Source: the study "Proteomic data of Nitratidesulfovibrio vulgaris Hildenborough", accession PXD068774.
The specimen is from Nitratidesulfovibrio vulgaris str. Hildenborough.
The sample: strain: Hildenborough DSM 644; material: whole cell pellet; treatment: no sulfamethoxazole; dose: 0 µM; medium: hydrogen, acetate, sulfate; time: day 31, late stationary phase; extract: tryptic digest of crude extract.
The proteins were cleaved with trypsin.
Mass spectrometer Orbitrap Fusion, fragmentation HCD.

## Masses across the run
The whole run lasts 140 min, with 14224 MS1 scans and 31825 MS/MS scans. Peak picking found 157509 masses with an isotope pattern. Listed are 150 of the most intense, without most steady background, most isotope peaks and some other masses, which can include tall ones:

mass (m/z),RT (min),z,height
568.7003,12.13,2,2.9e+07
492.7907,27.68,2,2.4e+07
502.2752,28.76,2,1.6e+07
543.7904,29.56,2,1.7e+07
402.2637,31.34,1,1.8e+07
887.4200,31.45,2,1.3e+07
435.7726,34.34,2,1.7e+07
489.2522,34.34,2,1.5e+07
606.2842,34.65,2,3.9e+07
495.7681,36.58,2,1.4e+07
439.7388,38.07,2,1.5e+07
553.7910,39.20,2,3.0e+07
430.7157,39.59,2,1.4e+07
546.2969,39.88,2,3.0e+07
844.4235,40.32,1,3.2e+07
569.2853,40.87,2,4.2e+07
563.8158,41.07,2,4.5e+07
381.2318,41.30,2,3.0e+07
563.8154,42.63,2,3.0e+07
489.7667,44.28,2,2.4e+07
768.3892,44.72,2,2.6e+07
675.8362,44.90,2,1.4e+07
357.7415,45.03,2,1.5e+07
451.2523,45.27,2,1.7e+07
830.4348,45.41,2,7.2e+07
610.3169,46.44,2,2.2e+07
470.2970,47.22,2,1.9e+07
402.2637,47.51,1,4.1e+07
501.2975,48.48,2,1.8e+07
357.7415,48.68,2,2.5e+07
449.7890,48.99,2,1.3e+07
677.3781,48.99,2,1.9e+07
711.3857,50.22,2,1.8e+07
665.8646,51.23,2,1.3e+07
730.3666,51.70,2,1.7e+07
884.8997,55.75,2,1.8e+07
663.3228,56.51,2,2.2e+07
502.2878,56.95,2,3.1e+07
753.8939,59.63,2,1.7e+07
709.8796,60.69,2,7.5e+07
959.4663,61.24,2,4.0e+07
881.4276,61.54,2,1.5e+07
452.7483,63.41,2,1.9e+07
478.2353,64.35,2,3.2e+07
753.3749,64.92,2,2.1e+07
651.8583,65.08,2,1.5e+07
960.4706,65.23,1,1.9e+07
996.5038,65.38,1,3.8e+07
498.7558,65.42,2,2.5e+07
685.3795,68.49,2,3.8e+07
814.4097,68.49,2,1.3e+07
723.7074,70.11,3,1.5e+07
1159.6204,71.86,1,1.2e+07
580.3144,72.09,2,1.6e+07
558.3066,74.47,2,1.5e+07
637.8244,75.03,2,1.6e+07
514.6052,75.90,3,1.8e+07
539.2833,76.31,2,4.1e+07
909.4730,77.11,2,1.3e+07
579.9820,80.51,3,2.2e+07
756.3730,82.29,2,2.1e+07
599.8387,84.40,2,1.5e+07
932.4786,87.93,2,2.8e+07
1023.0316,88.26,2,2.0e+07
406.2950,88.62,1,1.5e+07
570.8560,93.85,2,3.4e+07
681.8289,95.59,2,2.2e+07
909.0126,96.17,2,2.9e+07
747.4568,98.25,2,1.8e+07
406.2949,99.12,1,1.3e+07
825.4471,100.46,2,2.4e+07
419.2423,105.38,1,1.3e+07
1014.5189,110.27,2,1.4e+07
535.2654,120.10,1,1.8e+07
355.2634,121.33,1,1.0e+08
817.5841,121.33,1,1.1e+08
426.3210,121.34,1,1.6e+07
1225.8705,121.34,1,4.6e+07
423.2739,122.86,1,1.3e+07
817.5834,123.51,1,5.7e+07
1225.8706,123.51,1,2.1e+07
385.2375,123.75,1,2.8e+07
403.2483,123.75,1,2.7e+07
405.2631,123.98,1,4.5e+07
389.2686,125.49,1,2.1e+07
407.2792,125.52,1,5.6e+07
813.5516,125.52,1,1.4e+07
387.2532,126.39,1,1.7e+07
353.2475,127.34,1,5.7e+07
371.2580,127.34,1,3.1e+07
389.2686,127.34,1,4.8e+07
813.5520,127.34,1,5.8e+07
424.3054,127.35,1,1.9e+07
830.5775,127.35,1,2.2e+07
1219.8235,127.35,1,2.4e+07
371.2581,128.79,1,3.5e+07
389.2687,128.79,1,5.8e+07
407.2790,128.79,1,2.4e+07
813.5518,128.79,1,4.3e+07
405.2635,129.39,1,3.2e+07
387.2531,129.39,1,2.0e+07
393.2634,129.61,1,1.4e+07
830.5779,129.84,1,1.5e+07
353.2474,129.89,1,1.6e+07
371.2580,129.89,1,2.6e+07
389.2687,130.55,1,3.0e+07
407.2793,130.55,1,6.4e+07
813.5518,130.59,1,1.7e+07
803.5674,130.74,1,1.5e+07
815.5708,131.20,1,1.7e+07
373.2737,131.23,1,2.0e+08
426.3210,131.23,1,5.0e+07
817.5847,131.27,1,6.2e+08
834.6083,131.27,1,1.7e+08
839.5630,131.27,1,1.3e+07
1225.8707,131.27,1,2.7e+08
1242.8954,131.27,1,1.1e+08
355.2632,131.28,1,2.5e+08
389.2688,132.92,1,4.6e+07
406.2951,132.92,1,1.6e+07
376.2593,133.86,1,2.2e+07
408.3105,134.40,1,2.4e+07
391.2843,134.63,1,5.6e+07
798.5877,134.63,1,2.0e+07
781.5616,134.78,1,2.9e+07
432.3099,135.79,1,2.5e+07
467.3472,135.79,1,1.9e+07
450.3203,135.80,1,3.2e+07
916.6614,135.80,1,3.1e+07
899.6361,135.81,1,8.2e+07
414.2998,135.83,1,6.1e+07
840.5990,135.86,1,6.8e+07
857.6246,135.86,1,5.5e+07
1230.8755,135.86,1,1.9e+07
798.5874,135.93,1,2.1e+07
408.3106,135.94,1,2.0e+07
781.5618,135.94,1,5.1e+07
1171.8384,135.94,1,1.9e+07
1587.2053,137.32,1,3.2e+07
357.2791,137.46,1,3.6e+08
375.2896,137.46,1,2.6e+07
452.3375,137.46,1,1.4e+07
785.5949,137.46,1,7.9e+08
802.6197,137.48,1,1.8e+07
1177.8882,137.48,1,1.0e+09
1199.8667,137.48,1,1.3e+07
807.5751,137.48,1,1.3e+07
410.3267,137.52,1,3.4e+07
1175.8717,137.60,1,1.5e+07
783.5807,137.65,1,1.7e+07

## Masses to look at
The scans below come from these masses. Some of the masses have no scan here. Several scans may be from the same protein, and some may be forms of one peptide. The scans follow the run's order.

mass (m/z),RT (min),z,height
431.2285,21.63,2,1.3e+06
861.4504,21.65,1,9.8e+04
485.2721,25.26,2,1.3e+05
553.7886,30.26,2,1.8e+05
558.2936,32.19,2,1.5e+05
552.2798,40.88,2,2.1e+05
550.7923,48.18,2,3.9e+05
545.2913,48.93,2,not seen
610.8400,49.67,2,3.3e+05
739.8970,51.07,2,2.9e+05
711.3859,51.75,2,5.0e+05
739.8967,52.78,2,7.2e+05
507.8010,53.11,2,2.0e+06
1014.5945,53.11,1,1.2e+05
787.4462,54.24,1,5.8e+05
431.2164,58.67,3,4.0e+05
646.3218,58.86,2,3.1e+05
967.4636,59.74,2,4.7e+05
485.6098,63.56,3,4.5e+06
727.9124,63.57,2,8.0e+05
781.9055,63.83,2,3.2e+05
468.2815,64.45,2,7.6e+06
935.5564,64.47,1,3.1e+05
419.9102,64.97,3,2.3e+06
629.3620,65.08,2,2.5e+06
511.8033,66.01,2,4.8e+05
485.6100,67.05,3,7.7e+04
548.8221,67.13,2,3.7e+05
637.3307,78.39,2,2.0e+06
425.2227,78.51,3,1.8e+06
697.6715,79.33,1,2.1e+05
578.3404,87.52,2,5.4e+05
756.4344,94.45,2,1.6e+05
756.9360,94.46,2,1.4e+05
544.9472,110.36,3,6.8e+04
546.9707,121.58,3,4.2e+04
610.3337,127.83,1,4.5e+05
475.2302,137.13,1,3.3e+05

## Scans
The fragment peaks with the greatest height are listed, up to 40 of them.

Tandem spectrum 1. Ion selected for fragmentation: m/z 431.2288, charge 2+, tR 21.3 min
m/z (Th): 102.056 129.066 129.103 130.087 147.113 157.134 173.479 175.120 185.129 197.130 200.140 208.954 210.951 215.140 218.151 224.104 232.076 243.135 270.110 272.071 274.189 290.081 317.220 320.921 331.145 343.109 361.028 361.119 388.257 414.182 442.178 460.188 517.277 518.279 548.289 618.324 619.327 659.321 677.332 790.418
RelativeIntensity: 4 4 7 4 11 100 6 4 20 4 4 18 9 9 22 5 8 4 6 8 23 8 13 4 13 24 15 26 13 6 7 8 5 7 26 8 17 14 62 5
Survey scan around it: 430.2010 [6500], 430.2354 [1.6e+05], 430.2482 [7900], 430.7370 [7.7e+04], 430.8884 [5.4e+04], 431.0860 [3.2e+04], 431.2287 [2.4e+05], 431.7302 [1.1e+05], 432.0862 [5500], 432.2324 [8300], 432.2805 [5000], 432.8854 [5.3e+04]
Fragment matches:
m/z 147.11: y_1
m/z 218.15: y_2
m/z 317.22: y_3
m/z 388.26: y_4
m/z 548.29: y_5
m/z 677.33: y_6
m/z 790.42: y_7
m/z 185.13: b_2
m/z 129.10: y_1-H2O
m/z 130.09: y_1-NH3
m/z 200.14: y_2-H2O
m/z 659.32: y_6-H2O
m/z 157.13: a_2
m/z 215.14: LE-CO internal
m/z 232.08: C(cam)A internal
m/z 243.14: LE internal
m/z 272.07: EC(cam)-H2O internal
m/z 290.08: EC(cam) internal
m/z 331.15: C(cam)AV internal
m/z 343.11: EC(cam)A-H2O internal
m/z 361.12: EC(cam)A internal
m/z 460.19: EC(cam)AV internal
m/z 102.06: E immonium
Putative peptide: ALEC(cam)AVAK
Certainty: confident, 99%

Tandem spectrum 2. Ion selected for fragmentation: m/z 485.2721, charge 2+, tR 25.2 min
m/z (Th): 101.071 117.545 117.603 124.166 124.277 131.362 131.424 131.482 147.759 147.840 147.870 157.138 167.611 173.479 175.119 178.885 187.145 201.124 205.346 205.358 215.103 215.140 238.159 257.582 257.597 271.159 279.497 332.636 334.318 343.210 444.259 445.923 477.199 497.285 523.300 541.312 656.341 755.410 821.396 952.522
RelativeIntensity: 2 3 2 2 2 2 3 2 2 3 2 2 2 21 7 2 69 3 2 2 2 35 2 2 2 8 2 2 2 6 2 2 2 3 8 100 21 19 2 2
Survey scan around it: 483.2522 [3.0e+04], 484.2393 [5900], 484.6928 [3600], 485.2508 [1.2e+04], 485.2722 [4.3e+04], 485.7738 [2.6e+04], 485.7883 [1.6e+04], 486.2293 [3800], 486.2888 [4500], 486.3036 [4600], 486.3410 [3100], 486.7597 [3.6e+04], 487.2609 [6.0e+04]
Fragment matches:
m/z 175.12: y_1
m/z 343.21: y_3
m/z 444.26: y_4
m/z 541.31: y_5
m/z 271.16: y_5++
m/z 656.34: y_6
m/z 755.41: y_7
m/z 215.14: b_2
m/z 523.30: y_5-H2O
m/z 187.15: a_2
m/z 215.10: VD internal
Putative peptide: TLVDPTPAR
Certainty: confident, 99%

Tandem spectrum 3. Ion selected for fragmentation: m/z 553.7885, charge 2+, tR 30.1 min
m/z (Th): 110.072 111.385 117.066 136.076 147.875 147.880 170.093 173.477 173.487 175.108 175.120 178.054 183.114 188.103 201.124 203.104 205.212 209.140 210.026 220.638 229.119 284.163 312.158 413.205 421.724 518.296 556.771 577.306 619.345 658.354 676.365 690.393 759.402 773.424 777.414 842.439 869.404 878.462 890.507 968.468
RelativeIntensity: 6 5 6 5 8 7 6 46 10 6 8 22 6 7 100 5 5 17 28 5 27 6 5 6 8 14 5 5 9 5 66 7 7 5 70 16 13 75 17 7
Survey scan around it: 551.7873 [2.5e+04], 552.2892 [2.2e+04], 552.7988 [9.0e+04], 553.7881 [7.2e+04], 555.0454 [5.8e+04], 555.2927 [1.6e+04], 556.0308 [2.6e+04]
Fragment matches:
m/z 175.12: y_1
m/z 518.30: y_4
m/z 619.35: y_5
m/z 676.37: y_6
m/z 777.41: y_7
m/z 878.46: y_8
m/z 229.12: b_2
m/z 658.35: y_6-H2O
m/z 759.40: y_7-H2O
m/z 312.16: b_3-H2O
m/z 413.21: b_4-H2O
m/z 201.12: a_2
m/z 175.11: TT-CO internal
m/z 203.10: TT internal
Putative peptide: DLTTGTETLR
Certainty: confident, 99%

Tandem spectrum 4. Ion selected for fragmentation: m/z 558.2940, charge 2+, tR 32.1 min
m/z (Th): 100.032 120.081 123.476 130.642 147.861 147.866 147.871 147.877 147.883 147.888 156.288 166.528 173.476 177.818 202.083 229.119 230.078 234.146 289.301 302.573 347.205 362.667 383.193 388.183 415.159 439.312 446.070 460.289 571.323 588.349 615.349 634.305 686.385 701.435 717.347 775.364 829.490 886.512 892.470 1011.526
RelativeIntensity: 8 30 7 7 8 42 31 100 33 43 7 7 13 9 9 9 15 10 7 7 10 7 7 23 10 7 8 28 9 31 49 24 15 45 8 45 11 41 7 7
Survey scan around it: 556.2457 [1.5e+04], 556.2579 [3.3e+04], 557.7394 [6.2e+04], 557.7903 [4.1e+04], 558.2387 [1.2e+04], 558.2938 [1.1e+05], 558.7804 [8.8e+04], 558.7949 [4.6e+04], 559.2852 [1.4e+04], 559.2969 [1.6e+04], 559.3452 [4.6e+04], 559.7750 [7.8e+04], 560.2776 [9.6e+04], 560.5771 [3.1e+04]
Fragment matches:
m/z 347.21: y_3
m/z 460.29: y_4
m/z 588.35: y_5
m/z 701.44: y_6
m/z 829.49: y_7
m/z 886.51: y_8
m/z 230.08: b_2
m/z 415.16: b_4
m/z 571.32: y_5-NH3
m/z 202.08: a_2
Putative peptide: NDGQLQLATR
Certainty: confident, 99%

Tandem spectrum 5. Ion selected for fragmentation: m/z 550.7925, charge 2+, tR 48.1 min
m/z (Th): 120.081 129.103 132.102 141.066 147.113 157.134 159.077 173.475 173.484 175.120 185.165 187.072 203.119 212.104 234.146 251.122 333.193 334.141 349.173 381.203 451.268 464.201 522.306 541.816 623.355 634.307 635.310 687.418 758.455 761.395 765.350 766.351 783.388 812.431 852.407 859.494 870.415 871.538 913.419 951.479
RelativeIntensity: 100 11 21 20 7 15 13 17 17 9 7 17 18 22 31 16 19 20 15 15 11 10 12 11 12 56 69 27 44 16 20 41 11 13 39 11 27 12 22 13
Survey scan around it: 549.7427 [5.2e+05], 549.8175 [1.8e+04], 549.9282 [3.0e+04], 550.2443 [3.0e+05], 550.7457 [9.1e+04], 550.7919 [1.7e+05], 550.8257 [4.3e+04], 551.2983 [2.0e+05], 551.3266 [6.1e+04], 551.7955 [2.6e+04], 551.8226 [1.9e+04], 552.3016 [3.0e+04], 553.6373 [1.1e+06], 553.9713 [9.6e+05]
Fragment matches:
m/z 132.10: y_1
m/z 451.27: b_4
m/z 522.31: b_5
m/z 623.36: b_6
m/z 783.39: b_7
m/z 870.42: b_8
m/z 852.41: b_8-H2O
m/z 951.48: b_9-H2O
m/z 185.17: a_2
Putative peptide: IVTHATC(cam)SVL
Certainty: confident, 99%

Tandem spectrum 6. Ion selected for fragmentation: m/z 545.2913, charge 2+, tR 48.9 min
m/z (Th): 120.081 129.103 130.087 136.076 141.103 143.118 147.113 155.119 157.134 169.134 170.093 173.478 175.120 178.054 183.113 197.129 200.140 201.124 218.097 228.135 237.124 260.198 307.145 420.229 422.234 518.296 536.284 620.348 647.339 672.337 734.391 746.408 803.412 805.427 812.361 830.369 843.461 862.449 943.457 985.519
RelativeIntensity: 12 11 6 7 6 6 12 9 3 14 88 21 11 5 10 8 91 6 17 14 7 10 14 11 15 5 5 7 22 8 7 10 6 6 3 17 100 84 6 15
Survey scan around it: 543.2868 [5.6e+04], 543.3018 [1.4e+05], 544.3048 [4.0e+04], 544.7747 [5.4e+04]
Fragment matches:
m/z 147.11: y_1
m/z 307.15: y_2
m/z 420.23: y_3
m/z 620.35: y_5
m/z 734.39: y_6
m/z 805.43: y_7
m/z 862.45: y_8
m/z 228.14: b_2
m/z 129.10: y_1-H2O
m/z 130.09: y_1-NH3
m/z 200.14: a_2
m/z 536.28: precursor-H2O++
Putative peptide: NIGANSLLC(cam)K
Certainty: confident, 99%

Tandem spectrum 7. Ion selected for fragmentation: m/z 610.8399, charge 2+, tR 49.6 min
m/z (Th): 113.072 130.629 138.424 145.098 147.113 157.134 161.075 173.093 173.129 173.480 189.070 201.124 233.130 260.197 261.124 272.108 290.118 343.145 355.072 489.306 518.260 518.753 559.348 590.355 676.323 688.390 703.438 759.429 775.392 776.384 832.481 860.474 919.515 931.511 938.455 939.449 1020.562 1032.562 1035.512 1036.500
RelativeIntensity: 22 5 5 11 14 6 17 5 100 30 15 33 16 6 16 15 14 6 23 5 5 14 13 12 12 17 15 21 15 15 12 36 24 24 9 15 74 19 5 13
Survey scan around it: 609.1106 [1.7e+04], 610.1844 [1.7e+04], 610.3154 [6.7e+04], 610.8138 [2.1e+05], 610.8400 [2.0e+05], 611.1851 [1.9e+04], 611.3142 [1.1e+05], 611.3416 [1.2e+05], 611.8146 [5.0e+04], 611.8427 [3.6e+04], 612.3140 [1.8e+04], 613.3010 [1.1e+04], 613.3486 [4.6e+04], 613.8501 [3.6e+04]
Fragment matches:
m/z 147.11: y_1
m/z 260.20: y_2
m/z 489.31: y_4
m/z 590.36: y_5
m/z 703.44: y_6
m/z 832.48: y_7
m/z 919.52: y_8
m/z 1020.56: y_9
m/z 201.12: b_2
m/z 173.13: a_2
Putative peptide: TVTSELTQTLK
Certainty: confident, 99%

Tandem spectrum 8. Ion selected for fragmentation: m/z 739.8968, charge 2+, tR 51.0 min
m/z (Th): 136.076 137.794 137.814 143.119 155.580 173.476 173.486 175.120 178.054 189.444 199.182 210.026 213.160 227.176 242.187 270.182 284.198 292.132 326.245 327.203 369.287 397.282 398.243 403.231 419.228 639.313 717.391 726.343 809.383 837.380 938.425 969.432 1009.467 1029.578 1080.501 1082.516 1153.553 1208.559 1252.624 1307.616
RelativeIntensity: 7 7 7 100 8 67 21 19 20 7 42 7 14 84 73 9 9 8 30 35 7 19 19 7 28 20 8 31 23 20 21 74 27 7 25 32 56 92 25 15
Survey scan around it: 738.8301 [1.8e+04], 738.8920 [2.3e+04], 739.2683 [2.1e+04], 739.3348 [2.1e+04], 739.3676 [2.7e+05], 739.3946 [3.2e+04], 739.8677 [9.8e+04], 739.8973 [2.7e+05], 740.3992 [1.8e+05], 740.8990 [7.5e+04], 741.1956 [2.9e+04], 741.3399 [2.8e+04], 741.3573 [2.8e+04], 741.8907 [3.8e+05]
Fragment matches: no ion series assigned
Putative peptide: unknown

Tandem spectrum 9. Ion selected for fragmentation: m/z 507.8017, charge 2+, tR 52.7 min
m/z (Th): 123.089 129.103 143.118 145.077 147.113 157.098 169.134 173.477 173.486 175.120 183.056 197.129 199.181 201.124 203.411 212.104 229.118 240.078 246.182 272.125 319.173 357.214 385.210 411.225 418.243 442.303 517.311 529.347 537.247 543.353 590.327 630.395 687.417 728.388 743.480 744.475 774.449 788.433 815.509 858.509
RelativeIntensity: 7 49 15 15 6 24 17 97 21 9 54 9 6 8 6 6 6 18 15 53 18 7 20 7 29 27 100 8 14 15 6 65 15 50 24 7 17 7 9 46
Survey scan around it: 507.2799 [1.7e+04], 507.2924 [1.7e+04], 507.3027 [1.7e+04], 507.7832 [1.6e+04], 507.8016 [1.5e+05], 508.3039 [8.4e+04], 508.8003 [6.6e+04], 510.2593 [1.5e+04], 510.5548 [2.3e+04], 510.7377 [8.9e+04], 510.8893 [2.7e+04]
Fragment matches:
m/z 175.12: y_1
m/z 319.17: y_3
m/z 418.24: y_4
m/z 517.31: y_5
m/z 630.40: y_6
m/z 743.48: y_7
m/z 858.51: y_8
m/z 157.10: b_2
m/z 272.13: b_3
m/z 385.21: b_4
m/z 129.10: a_2
m/z 357.21: a_4
m/z 201.12: DL-CO internal
m/z 229.12: DL internal
Putative peptide: GVDLIVVGSR
Certainty: confident, 99%

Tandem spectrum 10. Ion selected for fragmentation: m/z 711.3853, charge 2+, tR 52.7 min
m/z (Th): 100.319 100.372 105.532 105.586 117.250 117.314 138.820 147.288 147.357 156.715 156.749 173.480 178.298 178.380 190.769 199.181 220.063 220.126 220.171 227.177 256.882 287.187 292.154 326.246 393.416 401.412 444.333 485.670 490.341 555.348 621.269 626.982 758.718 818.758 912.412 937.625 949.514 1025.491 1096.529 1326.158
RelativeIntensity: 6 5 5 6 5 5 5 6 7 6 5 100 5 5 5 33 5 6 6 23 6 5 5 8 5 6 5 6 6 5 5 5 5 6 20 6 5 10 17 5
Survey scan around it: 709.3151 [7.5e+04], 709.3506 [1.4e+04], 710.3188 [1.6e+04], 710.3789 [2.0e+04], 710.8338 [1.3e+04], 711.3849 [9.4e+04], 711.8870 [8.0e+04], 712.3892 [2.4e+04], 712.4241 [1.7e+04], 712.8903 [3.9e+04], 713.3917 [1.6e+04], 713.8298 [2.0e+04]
Fragment matches:
m/z 912.41: y_8
m/z 1025.49: y_9
m/z 1096.53: y_10
m/z 227.18: b_2
m/z 326.25: b_3
m/z 199.18: a_2
Putative peptide: ILVAIDQSGYSQK
Certainty: probable, 90%

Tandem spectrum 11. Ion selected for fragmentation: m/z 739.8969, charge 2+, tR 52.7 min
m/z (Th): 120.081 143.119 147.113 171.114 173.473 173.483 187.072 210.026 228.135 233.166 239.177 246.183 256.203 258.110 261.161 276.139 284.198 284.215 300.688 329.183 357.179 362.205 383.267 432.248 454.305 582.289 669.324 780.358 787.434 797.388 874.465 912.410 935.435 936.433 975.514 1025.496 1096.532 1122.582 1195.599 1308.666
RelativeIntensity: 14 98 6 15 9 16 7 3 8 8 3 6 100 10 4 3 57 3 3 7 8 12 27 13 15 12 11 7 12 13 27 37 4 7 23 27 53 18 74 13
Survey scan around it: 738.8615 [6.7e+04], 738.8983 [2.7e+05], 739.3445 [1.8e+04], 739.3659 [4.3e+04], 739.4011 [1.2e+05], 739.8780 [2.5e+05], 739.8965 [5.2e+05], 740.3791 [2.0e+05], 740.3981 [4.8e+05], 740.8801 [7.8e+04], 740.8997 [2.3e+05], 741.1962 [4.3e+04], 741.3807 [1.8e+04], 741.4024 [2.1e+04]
Against scan 10, this peptide measures about 57.02 Da heavier. The peaks in common include that scan's y_8, y_9 and y_10. Moved by the same mass: scan 10's b_2 to 284.20, b_3 to 383.27.
Fragment matches:
m/z 147.11: y_1
m/z 362.21: y_3
m/z 582.29: y_5
m/z 669.32: y_6
m/z 797.39: y_7
m/z 912.41: y_8
m/z 1025.50: y_9
m/z 1096.53: y_10
m/z 1195.60: y_11
m/z 171.11: b_1
m/z 284.20: b_2
m/z 383.27: b_3
m/z 454.31: b_4
m/z 780.36: y_7-NH3
m/z 143.12: a_1
m/z 256.20: a_2
m/z 357.18: IDQ internal
Putative peptide: (cam)-ILVAIDQSGYSQK
Certainty: probable, 85%

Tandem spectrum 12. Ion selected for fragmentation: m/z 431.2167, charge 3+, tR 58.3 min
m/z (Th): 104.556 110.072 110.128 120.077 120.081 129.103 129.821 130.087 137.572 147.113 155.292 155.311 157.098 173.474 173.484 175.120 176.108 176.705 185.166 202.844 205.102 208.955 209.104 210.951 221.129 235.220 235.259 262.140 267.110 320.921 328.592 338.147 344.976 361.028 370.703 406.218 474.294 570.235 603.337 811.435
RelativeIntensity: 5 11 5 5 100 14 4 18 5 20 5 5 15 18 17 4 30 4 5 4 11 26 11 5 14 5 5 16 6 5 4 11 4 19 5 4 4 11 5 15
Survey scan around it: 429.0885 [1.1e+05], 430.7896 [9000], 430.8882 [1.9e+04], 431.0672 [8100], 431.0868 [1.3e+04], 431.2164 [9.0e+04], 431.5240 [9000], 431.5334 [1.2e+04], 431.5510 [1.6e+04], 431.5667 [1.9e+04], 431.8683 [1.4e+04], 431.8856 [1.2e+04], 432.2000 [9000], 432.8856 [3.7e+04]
Fragment matches:
m/z 147.11: y_1
m/z 262.14: y_2
m/z 474.29: y_4
m/z 603.34: y_5
m/z 370.70: y_6++
m/z 811.44: y_7
m/z 406.22: y_7++
m/z 129.10: y_1-H2O
m/z 130.09: y_1-NH3
m/z 221.13: a_2
m/z 209.10: AH internal
m/z 267.11: HE internal
m/z 338.15: AHE internal
m/z 110.07: H immonium
m/z 120.08: F immonium
Putative peptide: FTTMAHEIVDK
Certainty: confident, 99%

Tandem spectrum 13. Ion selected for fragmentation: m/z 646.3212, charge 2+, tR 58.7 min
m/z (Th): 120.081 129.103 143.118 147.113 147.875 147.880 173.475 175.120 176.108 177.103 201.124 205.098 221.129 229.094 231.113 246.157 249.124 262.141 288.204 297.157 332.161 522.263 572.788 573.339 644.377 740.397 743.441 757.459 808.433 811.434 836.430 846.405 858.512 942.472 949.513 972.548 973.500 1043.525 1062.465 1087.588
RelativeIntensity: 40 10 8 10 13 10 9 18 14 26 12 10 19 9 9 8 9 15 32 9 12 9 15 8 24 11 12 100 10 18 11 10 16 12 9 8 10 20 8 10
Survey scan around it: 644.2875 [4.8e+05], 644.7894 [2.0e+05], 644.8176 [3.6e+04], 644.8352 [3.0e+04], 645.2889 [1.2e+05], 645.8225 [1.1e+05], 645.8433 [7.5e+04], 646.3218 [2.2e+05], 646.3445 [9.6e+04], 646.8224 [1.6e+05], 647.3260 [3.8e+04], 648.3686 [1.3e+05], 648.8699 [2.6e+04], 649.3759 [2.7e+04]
Same neutral mass as scan 12, at another charge and at about the same time. Recurring here: scan 12's y_1, y_2 and y_7.
Fragment matches:
m/z 147.11: y_1
m/z 262.14: y_2
m/z 740.40: y_6
m/z 811.43: y_7
m/z 942.47: y_8
m/z 1043.53: y_9
m/z 522.26: y_9++
m/z 572.79: y_10++
m/z 249.12: b_2
m/z 129.10: y_1-H2O
m/z 231.11: b_2-H2O
m/z 332.16: b_3-H2O
m/z 221.13: a_2
m/z 120.08: F immonium
Putative peptide: FTTMAHEIVDK
Certainty: confident, 99%

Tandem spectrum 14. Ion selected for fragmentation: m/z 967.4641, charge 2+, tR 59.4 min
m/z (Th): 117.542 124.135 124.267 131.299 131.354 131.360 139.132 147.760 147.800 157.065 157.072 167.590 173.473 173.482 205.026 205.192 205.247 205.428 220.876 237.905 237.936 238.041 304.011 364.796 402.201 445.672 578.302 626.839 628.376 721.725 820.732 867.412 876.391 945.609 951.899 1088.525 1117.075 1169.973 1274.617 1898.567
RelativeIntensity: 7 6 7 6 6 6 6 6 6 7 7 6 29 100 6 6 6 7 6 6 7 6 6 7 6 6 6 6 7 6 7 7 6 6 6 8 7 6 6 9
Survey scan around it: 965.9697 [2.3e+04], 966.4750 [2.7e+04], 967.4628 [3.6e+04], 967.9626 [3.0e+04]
Fragment matches: no ion series assigned
Putative peptide: no peptide assigned

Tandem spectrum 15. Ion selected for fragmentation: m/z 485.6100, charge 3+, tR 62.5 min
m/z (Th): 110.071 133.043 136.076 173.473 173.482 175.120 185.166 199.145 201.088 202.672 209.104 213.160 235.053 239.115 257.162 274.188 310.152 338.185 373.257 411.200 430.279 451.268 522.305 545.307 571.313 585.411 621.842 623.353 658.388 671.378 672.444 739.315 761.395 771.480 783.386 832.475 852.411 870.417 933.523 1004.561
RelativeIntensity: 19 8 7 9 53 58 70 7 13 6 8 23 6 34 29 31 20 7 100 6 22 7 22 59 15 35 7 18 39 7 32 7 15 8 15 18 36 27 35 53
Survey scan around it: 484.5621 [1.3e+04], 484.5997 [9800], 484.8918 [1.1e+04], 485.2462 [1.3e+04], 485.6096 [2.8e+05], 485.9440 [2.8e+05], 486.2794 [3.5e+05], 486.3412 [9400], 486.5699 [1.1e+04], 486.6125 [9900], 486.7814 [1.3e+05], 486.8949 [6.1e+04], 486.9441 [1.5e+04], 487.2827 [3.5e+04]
Relative to scan 5, this peptide measures about 354.24 Da heavier. Shared peaks include scan 5's b_4, b_5, b_6, b_7 and b_8.
Fragment matches:
m/z 175.12: y_1
m/z 274.19: y_2
m/z 373.26: y_3
m/z 585.41: y_5
m/z 672.44: y_6
m/z 832.48: y_7
m/z 933.52: y_8
m/z 1004.56: y_9
m/z 571.31: y_10++
m/z 621.84: y_11++
m/z 671.38: y_12++
m/z 213.16: b_2
m/z 451.27: b_4
m/z 522.31: b_5
m/z 623.35: b_6
m/z 783.39: b_7
m/z 870.42: b_8
m/z 257.16: y_2-NH3
m/z 852.41: b_8-H2O
m/z 185.17: a_2
m/z 199.15: VV internal
m/z 209.10: HA internal
m/z 239.12: TH internal
m/z 310.15: THA internal
m/z 338.19: VTH internal
m/z 411.20: THAT internal
m/z 110.07: H immonium
m/z 133.04: C(cam) immonium
Putative peptide: IVTHATC(cam)SVLVVR
Certainty: confident, 99%
Probably mixed in: EAILDALAR, 2+, precursor 486.28. Ions: b_2 201.09, y_4 430.28, y_5 545.31, y_6 658.39, y_7 771.48

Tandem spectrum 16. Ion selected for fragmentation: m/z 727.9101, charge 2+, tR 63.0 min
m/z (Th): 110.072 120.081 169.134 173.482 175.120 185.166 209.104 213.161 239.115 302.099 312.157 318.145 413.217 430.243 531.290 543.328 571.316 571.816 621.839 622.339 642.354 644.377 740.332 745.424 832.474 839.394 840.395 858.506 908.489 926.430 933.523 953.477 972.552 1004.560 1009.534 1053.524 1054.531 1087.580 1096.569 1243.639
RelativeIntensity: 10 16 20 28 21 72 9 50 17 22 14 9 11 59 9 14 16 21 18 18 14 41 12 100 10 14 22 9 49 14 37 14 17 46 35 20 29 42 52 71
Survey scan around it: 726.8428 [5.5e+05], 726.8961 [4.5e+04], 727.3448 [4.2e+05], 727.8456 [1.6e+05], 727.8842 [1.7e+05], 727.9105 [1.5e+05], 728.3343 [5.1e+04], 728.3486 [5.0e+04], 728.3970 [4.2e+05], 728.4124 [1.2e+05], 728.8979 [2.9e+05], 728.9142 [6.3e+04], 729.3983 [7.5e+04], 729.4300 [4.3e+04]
The same neutral mass as scan 15, in a different charge state. Recurring here: scan 15's b_2, y_1, y_7, y_8, y_9, y_10++ and y_11++.
Fragment matches:
m/z 175.12: y_1
m/z 832.47: y_7
m/z 933.52: y_8
m/z 1004.56: y_9
m/z 571.32: y_10++
m/z 621.84: y_11++
m/z 213.16: b_2
m/z 185.17: a_2
m/z 110.07: H immonium
m/z 571.82: y_10++ 13C
m/z 622.34: y_11++ 13C
Putative peptide: IVTHATC(cam)SVLVVR
Certainty: confident, 99%
Probably mixed in: VIFSTYTTIPSAR, 2+, precursor 728.40. Ions: y_4 430.24, y_5 543.33, y_6 644.38, y_7 745.42, y_8 908.49, y_9 1009.53, y_10 1096.57, y_11 1243.64

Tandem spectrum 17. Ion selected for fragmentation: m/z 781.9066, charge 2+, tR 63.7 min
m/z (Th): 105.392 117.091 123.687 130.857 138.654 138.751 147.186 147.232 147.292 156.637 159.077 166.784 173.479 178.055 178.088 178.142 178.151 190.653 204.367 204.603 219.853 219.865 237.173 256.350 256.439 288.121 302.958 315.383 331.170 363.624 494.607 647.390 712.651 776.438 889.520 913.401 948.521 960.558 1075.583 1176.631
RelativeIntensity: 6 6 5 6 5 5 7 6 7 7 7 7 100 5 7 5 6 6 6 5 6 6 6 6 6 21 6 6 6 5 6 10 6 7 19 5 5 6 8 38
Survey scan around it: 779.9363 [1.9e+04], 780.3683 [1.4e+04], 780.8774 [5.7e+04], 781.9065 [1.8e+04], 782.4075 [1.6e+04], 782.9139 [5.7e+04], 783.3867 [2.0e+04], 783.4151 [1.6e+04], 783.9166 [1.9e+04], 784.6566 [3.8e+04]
Fragment matches:
m/z 647.39: y_5
m/z 776.44: y_6
m/z 889.52: y_7
m/z 960.56: y_8
m/z 1075.58: y_9
m/z 1176.63: y_10
m/z 159.08: b_2
m/z 288.12: b_3
Putative peptide: SAEVTDAIEPVLYR
Certainty: confident, 99%

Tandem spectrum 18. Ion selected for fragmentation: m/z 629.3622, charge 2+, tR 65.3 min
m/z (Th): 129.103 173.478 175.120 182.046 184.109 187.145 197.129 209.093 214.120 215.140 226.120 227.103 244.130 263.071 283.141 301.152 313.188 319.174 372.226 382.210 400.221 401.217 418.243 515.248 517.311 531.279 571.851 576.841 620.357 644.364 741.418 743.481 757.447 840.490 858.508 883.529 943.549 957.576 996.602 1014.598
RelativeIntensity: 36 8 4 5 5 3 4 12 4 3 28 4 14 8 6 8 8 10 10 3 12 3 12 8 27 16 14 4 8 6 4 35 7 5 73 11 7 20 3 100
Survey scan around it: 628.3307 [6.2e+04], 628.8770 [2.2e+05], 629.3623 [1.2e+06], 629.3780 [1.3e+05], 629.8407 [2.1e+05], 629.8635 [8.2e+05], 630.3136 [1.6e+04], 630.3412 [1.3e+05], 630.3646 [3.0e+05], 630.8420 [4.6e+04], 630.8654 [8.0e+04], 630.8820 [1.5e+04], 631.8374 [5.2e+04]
Compared with scan 9, the neutral mass is about 243.12 Da heavier. Recurring here: scan 9's y_1, y_3, y_4, y_5, y_7 and y_8. Shifted by that mass: that scan's b_2 to 400.22 (b_4 here), b_3 to 515.25 (b_5 here).
Fragment matches:
m/z 175.12: y_1
m/z 319.17: y_3
m/z 418.24: y_4
m/z 517.31: y_5
m/z 743.48: y_7
m/z 858.51: y_8
m/z 957.58: y_9
m/z 1014.60: y_10
m/z 571.85: y_11++
m/z 244.13: b_2
m/z 301.15: b_3
m/z 400.22: b_4
m/z 515.25: b_5
m/z 741.42: b_7
m/z 840.49: b_8
m/z 401.22: y_4-NH3
m/z 226.12: b_2-H2O
m/z 227.10: b_2-NH3
m/z 283.14: b_3-H2O
m/z 382.21: b_4-H2O
m/z 372.23: a_4
m/z 620.36: precursor-H2O++
Putative peptide: DKGVDLIVVGSR
Certainty: confident, 99%
Probably mixed in: LTVSVLLPEGTK, 2+, precursor 628.88. Ions: b_2 215.14, y_5 531.28, y_6 644.36, y_7 757.45, y_9 943.55

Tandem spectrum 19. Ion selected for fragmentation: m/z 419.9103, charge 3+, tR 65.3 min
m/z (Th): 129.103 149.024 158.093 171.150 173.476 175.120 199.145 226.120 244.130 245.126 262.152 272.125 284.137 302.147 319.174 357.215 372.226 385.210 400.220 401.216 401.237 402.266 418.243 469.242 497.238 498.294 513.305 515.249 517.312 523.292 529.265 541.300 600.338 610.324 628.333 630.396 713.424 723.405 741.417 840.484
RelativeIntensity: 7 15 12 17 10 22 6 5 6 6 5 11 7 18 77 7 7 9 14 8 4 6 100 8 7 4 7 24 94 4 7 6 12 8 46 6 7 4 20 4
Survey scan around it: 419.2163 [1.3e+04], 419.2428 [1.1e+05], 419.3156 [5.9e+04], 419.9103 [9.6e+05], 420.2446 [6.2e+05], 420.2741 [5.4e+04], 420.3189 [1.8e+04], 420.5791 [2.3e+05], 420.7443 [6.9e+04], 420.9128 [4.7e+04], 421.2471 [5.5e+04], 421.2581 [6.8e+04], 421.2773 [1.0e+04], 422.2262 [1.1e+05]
Same neutral mass as scan 18, in a different charge state and at about the same time. Shared peaks include that scan's b_4, b_5, b_7, b_8, y_1, y_3, y_4 and y_5.
Fragment matches:
m/z 175.12: y_1
m/z 262.15: y_2
m/z 319.17: y_3
m/z 418.24: y_4
m/z 517.31: y_5
m/z 630.40: y_6
m/z 244.13: b_2
m/z 400.22: b_4
m/z 515.25: b_5
m/z 628.33: b_6
m/z 741.42: b_7
m/z 840.48: b_8
m/z 158.09: y_1-NH3
m/z 245.13: y_2-NH3
m/z 302.15: y_3-NH3
m/z 401.22: y_4-NH3
m/z 226.12: b_2-H2O
m/z 497.24: b_5-H2O
m/z 610.32: b_6-H2O
m/z 723.41: b_7-H2O
m/z 372.23: a_4
m/z 600.34: a_6
m/z 713.42: a_7
m/z 171.15: VV-CO internal
m/z 199.15: VV internal
m/z 272.13: GVD internal
m/z 385.21: GVDL internal
Putative peptide: DKGVDLIVVGSR
Certainty: confident, 99%

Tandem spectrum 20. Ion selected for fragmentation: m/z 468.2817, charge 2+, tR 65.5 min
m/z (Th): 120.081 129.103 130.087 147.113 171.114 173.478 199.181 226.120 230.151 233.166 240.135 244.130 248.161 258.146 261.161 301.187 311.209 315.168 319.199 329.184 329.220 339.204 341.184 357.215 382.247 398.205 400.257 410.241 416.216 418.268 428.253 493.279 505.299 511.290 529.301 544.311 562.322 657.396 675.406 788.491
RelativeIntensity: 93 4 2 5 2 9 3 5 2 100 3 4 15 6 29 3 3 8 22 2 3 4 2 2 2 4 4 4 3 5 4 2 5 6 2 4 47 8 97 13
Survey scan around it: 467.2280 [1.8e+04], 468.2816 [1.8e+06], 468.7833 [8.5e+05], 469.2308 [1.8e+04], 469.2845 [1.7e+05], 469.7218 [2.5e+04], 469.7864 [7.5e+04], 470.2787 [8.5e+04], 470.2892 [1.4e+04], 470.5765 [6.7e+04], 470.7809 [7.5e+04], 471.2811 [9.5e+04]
Fragment matches:
m/z 147.11: y_1
m/z 248.16: y_2
m/z 319.20: y_3
m/z 418.27: y_4
m/z 505.30: y_5
m/z 562.32: y_6
m/z 675.41: y_7
m/z 788.49: y_8
m/z 261.16: b_2
m/z 129.10: y_1-H2O
m/z 130.09: y_1-NH3
m/z 230.15: y_2-H2O
m/z 301.19: y_3-H2O
m/z 400.26: y_4-H2O
m/z 544.31: y_6-H2O
m/z 657.40: y_7-H2O
m/z 233.17: a_2
m/z 171.11: LG internal
m/z 226.12: GSV-H2O internal
m/z 240.14: LGS-H2O internal
m/z 244.13: GSV internal
m/z 258.15: LGS internal
m/z 315.17: GSVA internal
m/z 357.22: LGSV internal
m/z 120.08: F immonium
Putative peptide: FLLGSVATK
Certainty: confident, 99%

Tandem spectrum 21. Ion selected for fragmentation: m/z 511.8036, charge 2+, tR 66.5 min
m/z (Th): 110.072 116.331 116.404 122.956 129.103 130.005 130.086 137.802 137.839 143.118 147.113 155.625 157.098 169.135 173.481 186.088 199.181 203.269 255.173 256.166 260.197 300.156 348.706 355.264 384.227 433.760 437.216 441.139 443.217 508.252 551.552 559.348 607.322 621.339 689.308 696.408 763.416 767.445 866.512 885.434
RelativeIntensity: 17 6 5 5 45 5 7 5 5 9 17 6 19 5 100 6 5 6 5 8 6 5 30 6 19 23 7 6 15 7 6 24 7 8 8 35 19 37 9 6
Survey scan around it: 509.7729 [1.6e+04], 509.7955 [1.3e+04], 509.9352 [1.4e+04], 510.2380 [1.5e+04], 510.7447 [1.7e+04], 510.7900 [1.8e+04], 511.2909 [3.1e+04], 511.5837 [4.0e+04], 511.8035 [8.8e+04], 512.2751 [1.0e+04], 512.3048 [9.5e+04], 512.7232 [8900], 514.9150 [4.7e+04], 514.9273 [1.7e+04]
Fragment matches:
m/z 147.11: y_1
m/z 260.20: y_2
m/z 559.35: y_5
m/z 696.41: y_6
m/z 348.71: y_6++
m/z 767.45: y_7
m/z 384.23: y_7++
m/z 866.51: y_8
m/z 433.76: y_8++
m/z 157.10: b_2
m/z 256.17: b_3
m/z 763.42: b_8
m/z 130.09: y_1-NH3
m/z 129.10: a_2
m/z 300.16: GEL internal
m/z 437.22: HGEL internal
m/z 110.07: H immonium
Putative peptide: GVVAHGELLK
Certainty: confident, 99%

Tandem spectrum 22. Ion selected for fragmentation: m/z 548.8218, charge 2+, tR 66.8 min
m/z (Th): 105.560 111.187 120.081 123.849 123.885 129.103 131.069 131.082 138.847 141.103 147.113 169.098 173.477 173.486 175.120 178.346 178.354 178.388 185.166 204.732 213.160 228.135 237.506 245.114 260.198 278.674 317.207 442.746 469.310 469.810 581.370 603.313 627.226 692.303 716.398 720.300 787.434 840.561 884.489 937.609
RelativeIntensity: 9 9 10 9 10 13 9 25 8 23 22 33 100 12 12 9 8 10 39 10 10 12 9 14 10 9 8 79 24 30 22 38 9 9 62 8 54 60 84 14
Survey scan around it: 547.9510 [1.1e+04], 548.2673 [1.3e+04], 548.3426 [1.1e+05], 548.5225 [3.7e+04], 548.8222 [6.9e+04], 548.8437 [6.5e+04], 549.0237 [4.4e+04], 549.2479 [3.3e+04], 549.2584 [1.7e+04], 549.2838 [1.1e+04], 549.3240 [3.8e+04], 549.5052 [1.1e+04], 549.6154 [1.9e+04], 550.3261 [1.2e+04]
Fragment matches:
m/z 175.12: y_1
m/z 603.31: y_5
m/z 716.40: y_6
m/z 787.43: y_7
m/z 884.49: y_8
m/z 442.75: y_8++
m/z 213.16: b_2
m/z 185.17: a_2
Putative peptide: LVPALEDALR
Certainty: confident, 99%

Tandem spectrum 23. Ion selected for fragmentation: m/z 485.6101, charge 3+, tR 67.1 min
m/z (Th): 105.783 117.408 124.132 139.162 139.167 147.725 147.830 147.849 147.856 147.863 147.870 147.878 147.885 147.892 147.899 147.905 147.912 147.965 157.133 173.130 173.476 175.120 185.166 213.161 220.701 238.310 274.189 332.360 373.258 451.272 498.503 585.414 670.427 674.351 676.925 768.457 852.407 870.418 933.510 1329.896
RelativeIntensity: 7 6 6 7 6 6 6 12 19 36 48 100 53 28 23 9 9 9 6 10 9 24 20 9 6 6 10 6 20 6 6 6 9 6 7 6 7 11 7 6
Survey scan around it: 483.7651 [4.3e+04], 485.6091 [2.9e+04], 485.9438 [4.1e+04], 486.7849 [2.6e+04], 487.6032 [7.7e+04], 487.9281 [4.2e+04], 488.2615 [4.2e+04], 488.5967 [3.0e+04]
The same precursor as scan 15, but 5 min later. Recurring here: that scan's b_2, b_4, b_8, y_1, y_2, y_3 and y_5.
Fragment matches:
m/z 175.12: y_1
m/z 274.19: y_2
m/z 373.26: y_3
m/z 585.41: y_5
m/z 213.16: b_2
m/z 451.27: b_4
m/z 870.42: b_8
m/z 852.41: b_8-H2O
m/z 185.17: a_2
Putative peptide: IVTHATC(cam)SVLVVR
Certainty: confident, 99%

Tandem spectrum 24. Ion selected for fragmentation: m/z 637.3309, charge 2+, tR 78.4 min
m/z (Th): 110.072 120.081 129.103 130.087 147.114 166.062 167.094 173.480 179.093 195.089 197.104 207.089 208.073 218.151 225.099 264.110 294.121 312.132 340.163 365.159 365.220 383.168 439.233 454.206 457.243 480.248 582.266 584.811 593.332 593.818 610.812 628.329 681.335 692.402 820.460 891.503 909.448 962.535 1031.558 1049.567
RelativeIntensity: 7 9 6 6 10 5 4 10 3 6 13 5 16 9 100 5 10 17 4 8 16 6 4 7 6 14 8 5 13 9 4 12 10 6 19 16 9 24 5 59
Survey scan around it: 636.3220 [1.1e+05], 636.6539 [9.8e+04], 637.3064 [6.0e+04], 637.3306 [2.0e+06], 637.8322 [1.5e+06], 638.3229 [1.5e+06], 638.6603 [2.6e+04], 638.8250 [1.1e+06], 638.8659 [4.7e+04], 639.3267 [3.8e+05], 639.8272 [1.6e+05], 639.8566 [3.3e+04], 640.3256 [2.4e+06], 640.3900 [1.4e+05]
Fragment matches:
m/z 147.11: y_1
m/z 218.15: y_2
m/z 365.22: y_3
m/z 480.25: y_4
m/z 593.33: y_5
m/z 692.40: y_6
m/z 820.46: y_8
m/z 891.50: y_9
m/z 962.54: y_10
m/z 1049.57: y_11
m/z 593.82: y_12++
m/z 225.10: b_2
m/z 312.13: b_3
m/z 383.17: b_4
m/z 454.21: b_5
m/z 582.27: b_7
m/z 681.34: b_8
m/z 909.45: b_10
m/z 129.10: y_1-H2O
m/z 130.09: y_1-NH3
m/z 1031.56: y_11-H2O
m/z 584.81: y_12-H2O++
m/z 207.09: b_2-H2O
m/z 294.12: b_3-H2O
m/z 365.16: b_4-H2O
m/z 197.10: a_2
m/z 628.33: precursor-H2O++
m/z 110.07: H immonium
m/z 120.08: F immonium
Putative peptide: SHSAAGAVIDFAK
Certainty: confident, 99%

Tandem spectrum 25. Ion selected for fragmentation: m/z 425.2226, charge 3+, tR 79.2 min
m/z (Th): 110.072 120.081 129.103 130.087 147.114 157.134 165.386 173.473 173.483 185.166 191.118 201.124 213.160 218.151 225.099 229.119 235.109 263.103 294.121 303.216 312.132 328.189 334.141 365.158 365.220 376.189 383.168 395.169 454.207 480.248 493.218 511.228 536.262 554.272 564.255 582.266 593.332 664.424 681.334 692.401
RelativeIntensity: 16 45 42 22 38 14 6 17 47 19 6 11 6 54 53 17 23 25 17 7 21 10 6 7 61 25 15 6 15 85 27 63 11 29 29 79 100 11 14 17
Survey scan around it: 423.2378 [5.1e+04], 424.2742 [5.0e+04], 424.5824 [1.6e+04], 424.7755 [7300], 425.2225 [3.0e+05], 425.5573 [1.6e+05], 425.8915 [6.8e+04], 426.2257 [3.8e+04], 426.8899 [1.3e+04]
The same neutral mass as scan 24, at another charge. The peaks in common include that scan's b_7, b_8, y_1, y_2, y_3, y_4, y_5 and y_6.
Fragment matches:
m/z 147.11: y_1
m/z 218.15: y_2
m/z 365.22: y_3
m/z 480.25: y_4
m/z 593.33: y_5
m/z 692.40: y_6
m/z 225.10: b_2
m/z 312.13: b_3
m/z 383.17: b_4
m/z 454.21: b_5
m/z 511.23: b_6
m/z 582.27: b_7
m/z 681.33: b_8
m/z 129.10: y_1-H2O
m/z 130.09: y_1-NH3
m/z 201.12: y_2-NH3
m/z 294.12: b_3-H2O
m/z 365.16: b_4-H2O
m/z 493.22: b_6-H2O
m/z 564.26: b_7-H2O
m/z 554.27: a_7
m/z 185.17: VI-CO internal
m/z 213.16: VI internal
m/z 229.12: ID internal
m/z 235.11: DF-CO internal
m/z 263.10: DF internal
m/z 328.19: VID internal
m/z 334.14: DFA internal
m/z 376.19: IDF internal
m/z 110.07: H immonium
m/z 120.08: F immonium
Putative peptide: SHSAAGAVIDFAK
Certainty: confident, 99%

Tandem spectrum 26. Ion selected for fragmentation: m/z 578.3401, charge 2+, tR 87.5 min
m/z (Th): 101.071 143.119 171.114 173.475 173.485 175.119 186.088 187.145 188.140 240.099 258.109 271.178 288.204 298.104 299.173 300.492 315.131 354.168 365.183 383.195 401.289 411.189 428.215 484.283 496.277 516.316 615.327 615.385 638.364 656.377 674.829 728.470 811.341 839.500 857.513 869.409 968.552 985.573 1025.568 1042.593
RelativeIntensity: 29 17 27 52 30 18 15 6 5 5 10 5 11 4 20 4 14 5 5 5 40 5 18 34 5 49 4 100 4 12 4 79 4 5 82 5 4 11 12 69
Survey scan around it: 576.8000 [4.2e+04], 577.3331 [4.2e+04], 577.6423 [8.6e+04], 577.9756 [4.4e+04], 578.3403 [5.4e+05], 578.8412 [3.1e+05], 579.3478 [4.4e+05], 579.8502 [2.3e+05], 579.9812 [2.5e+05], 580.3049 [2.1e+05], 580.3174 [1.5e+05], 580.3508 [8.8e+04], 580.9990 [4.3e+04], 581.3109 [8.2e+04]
Fragment matches:
m/z 175.12: y_1
m/z 288.20: y_2
m/z 401.29: y_3
m/z 516.32: y_4
m/z 615.39: y_5
m/z 728.47: y_6
m/z 857.51: y_7
m/z 985.57: y_8
m/z 1042.59: y_9
m/z 171.11: b_2
m/z 299.17: b_3
m/z 428.22: b_4
m/z 839.50: y_7-H2O
m/z 968.55: y_8-NH3
m/z 484.28: y_8-H2O++
m/z 1025.57: y_9-NH3
m/z 411.19: b_4-NH3
m/z 143.12: a_2
m/z 271.18: a_3
m/z 186.09: GQ internal
m/z 240.10: QE-H2O internal
m/z 258.11: QE internal
m/z 315.13: GQE internal
m/z 101.07: Q immonium
Putative peptide: LGQEIVDILR
Certainty: confident, 99%

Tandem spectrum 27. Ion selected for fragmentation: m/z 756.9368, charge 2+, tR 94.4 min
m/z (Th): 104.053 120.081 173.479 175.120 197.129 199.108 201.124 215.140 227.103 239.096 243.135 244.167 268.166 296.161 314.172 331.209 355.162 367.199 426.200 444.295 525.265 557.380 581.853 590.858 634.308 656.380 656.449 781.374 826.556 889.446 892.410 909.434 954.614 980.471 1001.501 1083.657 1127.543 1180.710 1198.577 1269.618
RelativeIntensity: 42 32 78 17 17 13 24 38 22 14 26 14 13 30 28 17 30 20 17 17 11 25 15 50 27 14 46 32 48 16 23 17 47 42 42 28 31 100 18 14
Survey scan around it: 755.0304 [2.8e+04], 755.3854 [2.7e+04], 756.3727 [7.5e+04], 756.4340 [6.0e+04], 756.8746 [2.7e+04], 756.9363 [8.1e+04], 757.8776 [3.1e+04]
Fragment matches:
m/z 175.12: y_1
m/z 331.21: y_3
m/z 444.30: y_4
m/z 557.38: y_5
m/z 656.45: y_6
m/z 826.56: y_8
m/z 954.61: y_9
m/z 1083.66: y_10
m/z 1180.71: y_11
m/z 590.86: y_11++
m/z 656.38: y_12++
m/z 201.12: b_2
m/z 581.85: y_11-H2O++
m/z 199.11: PE-CO internal
m/z 227.10: PE internal
m/z 355.16: PEQ internal
m/z 426.20: PEQA internal
m/z 525.27: PEQAV internal
m/z 104.05: M immonium
Putative peptide: ISMPEQAVVLLGVR at M+1
Certainty: confident, 99%

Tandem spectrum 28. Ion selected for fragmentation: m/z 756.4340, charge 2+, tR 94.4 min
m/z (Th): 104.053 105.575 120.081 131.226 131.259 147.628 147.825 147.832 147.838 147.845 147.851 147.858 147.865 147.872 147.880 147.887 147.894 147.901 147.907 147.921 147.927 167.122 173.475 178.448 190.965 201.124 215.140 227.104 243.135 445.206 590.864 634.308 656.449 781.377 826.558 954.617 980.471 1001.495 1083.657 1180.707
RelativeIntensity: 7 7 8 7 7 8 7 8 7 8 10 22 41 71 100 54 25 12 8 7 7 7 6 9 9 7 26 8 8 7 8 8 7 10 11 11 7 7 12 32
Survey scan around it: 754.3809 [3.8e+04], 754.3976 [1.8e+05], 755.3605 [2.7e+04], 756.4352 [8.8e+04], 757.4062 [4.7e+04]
Fragment matches:
m/z 656.45: y_6
m/z 826.56: y_8
m/z 954.62: y_9
m/z 1083.66: y_10
m/z 1180.71: y_11
m/z 590.86: y_11++
m/z 201.12: b_2
m/z 104.05: M immonium
Putative peptide: ISMPEQAVVLLGVR
Certainty: probable, 90%

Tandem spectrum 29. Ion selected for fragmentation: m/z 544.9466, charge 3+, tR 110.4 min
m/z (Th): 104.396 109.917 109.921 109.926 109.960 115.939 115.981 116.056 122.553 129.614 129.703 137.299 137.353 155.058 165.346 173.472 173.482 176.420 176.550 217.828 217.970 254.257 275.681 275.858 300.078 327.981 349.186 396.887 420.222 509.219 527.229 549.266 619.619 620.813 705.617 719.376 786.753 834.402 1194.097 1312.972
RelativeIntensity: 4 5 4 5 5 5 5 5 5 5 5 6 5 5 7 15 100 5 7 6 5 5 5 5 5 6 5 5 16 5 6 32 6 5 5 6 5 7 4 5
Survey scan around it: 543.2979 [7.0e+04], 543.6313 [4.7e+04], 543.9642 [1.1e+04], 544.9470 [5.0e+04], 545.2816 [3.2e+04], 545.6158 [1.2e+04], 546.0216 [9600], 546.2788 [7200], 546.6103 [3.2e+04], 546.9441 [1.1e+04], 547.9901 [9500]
Fragment matches:
m/z 349.19: y_3
m/z 420.22: y_4
m/z 549.27: y_5
m/z 719.38: y_7
m/z 834.40: y_8
Putative peptide: EAAIVMLADAVEASSR
Certainty: probable, 90%

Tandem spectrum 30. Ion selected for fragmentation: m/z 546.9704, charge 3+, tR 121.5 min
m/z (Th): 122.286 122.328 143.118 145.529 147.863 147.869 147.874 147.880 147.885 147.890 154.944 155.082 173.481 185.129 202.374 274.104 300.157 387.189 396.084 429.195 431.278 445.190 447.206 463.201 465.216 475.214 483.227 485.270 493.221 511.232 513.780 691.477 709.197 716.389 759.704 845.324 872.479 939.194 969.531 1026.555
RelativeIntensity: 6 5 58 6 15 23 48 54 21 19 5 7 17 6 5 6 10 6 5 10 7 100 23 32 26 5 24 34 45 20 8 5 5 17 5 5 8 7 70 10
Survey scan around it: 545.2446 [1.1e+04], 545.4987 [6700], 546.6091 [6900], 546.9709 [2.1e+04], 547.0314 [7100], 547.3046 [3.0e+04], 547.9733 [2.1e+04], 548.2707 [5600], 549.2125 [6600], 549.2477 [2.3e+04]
Fragment matches: no ion series assigned
Putative peptide: unidentified

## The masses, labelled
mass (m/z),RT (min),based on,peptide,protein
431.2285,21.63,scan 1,ALEC(cam)AVAK,Universal stress protein family (Q72A97)
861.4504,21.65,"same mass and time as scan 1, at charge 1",ALEC(cam)AVAK,Universal stress protein family (Q72A97)
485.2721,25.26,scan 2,TLVDPTPAR,HDIG domain protein (Q72AV8)
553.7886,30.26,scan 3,DLTTGTETLR,HDIG domain protein (Q72AV8)
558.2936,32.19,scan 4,NDGQLQLATR,HDIG domain protein (Q72AV8)
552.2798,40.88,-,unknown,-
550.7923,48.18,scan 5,IVTHATC(cam)SVL,Universal stress protein family (Q72A97)
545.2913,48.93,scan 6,NIGANSLLC(cam)K,HDIG domain protein (Q72AV8)
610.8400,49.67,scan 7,TVTSELTQTLK,HDIG domain protein (Q72AV8)
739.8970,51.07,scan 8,unknown,-
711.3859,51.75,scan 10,ILVAIDQSGYSQK,Universal stress protein family (Q72A97)
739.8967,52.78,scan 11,(cam)-ILVAIDQSGYSQK,Universal stress protein family (Q72A97)
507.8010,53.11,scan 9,GVDLIVVGSR,Universal stress protein family (Q72A97)
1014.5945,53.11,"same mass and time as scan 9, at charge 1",GVDLIVVGSR,Universal stress protein family (Q72A97)
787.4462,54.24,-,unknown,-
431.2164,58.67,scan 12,FTTMAHEIVDK,Universal stress protein family (Q72A97)
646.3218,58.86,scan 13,FTTMAHEIVDK,Universal stress protein family (Q72A97)
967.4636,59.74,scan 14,unknown,-
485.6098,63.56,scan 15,IVTHATC(cam)SVLVVR,Universal stress protein family (Q72A97)
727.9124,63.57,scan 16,IVTHATC(cam)SVLVVR,Universal stress protein family (Q72A97)
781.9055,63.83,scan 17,SAEVTDAIEPVLYR,HDIG domain protein (Q72AV8)
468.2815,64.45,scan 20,FLLGSVATK,Universal stress protein family (Q72A97)
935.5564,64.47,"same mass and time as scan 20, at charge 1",FLLGSVATK,Universal stress protein family (Q72A97)
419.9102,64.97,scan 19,DKGVDLIVVGSR,Universal stress protein family (Q72A97)
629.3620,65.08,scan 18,DKGVDLIVVGSR,Universal stress protein family (Q72A97)
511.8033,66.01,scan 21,GVVAHGELLK,Universal stress protein family (Q72A97)
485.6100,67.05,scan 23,IVTHATC(cam)SVLVVR,Universal stress protein family (Q72A97)
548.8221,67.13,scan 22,LVPALEDALR,Response regulator (Q72F84)
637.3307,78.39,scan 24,SHSAAGAVIDFAK,Universal stress protein family (Q72A97)
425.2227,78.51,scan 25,SHSAAGAVIDFAK,Universal stress protein family (Q72A97)
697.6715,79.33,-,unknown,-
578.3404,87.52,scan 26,LGQEIVDILR,HDIG domain protein (Q72AV8)
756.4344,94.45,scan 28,ISMPEQAVVLLGVR,Response regulator (Q72F84)
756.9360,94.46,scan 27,ISMPEQAVVLLGVR at M+1,Response regulator (Q72F84)
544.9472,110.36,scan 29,EAAIVMLADAVEASSR,HDIG domain protein (Q72AV8)
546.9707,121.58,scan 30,unknown,-
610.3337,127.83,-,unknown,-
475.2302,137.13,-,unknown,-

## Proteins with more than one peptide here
- Scans 1, 5, 9, 10, 11, 12, 13, 15, 16, 18, 19, 20, 21, 23, 24 and 25: 10 peptides of Universal stress protein family (DVU_2100, Q72A97). These scans cover residues 3-23, 56-66, 75-109 and 117-138 of its 138 residues.
- Scans 2, 3, 4, 6, 7, 17, 26 and 29: 8 peptides of HDIG domain protein (DVU_1882, Q72AV8). These scans cover residues 142-151, 162-182, 208-221, 494-503, 559-568 and 606-630 of its 786 residues.
- Scans 22, 27 and 28: 2 peptides of Response regulator (DVU_0330, Q72F84). These scans cover residues 111-120 and 193-206 of its 412 residues.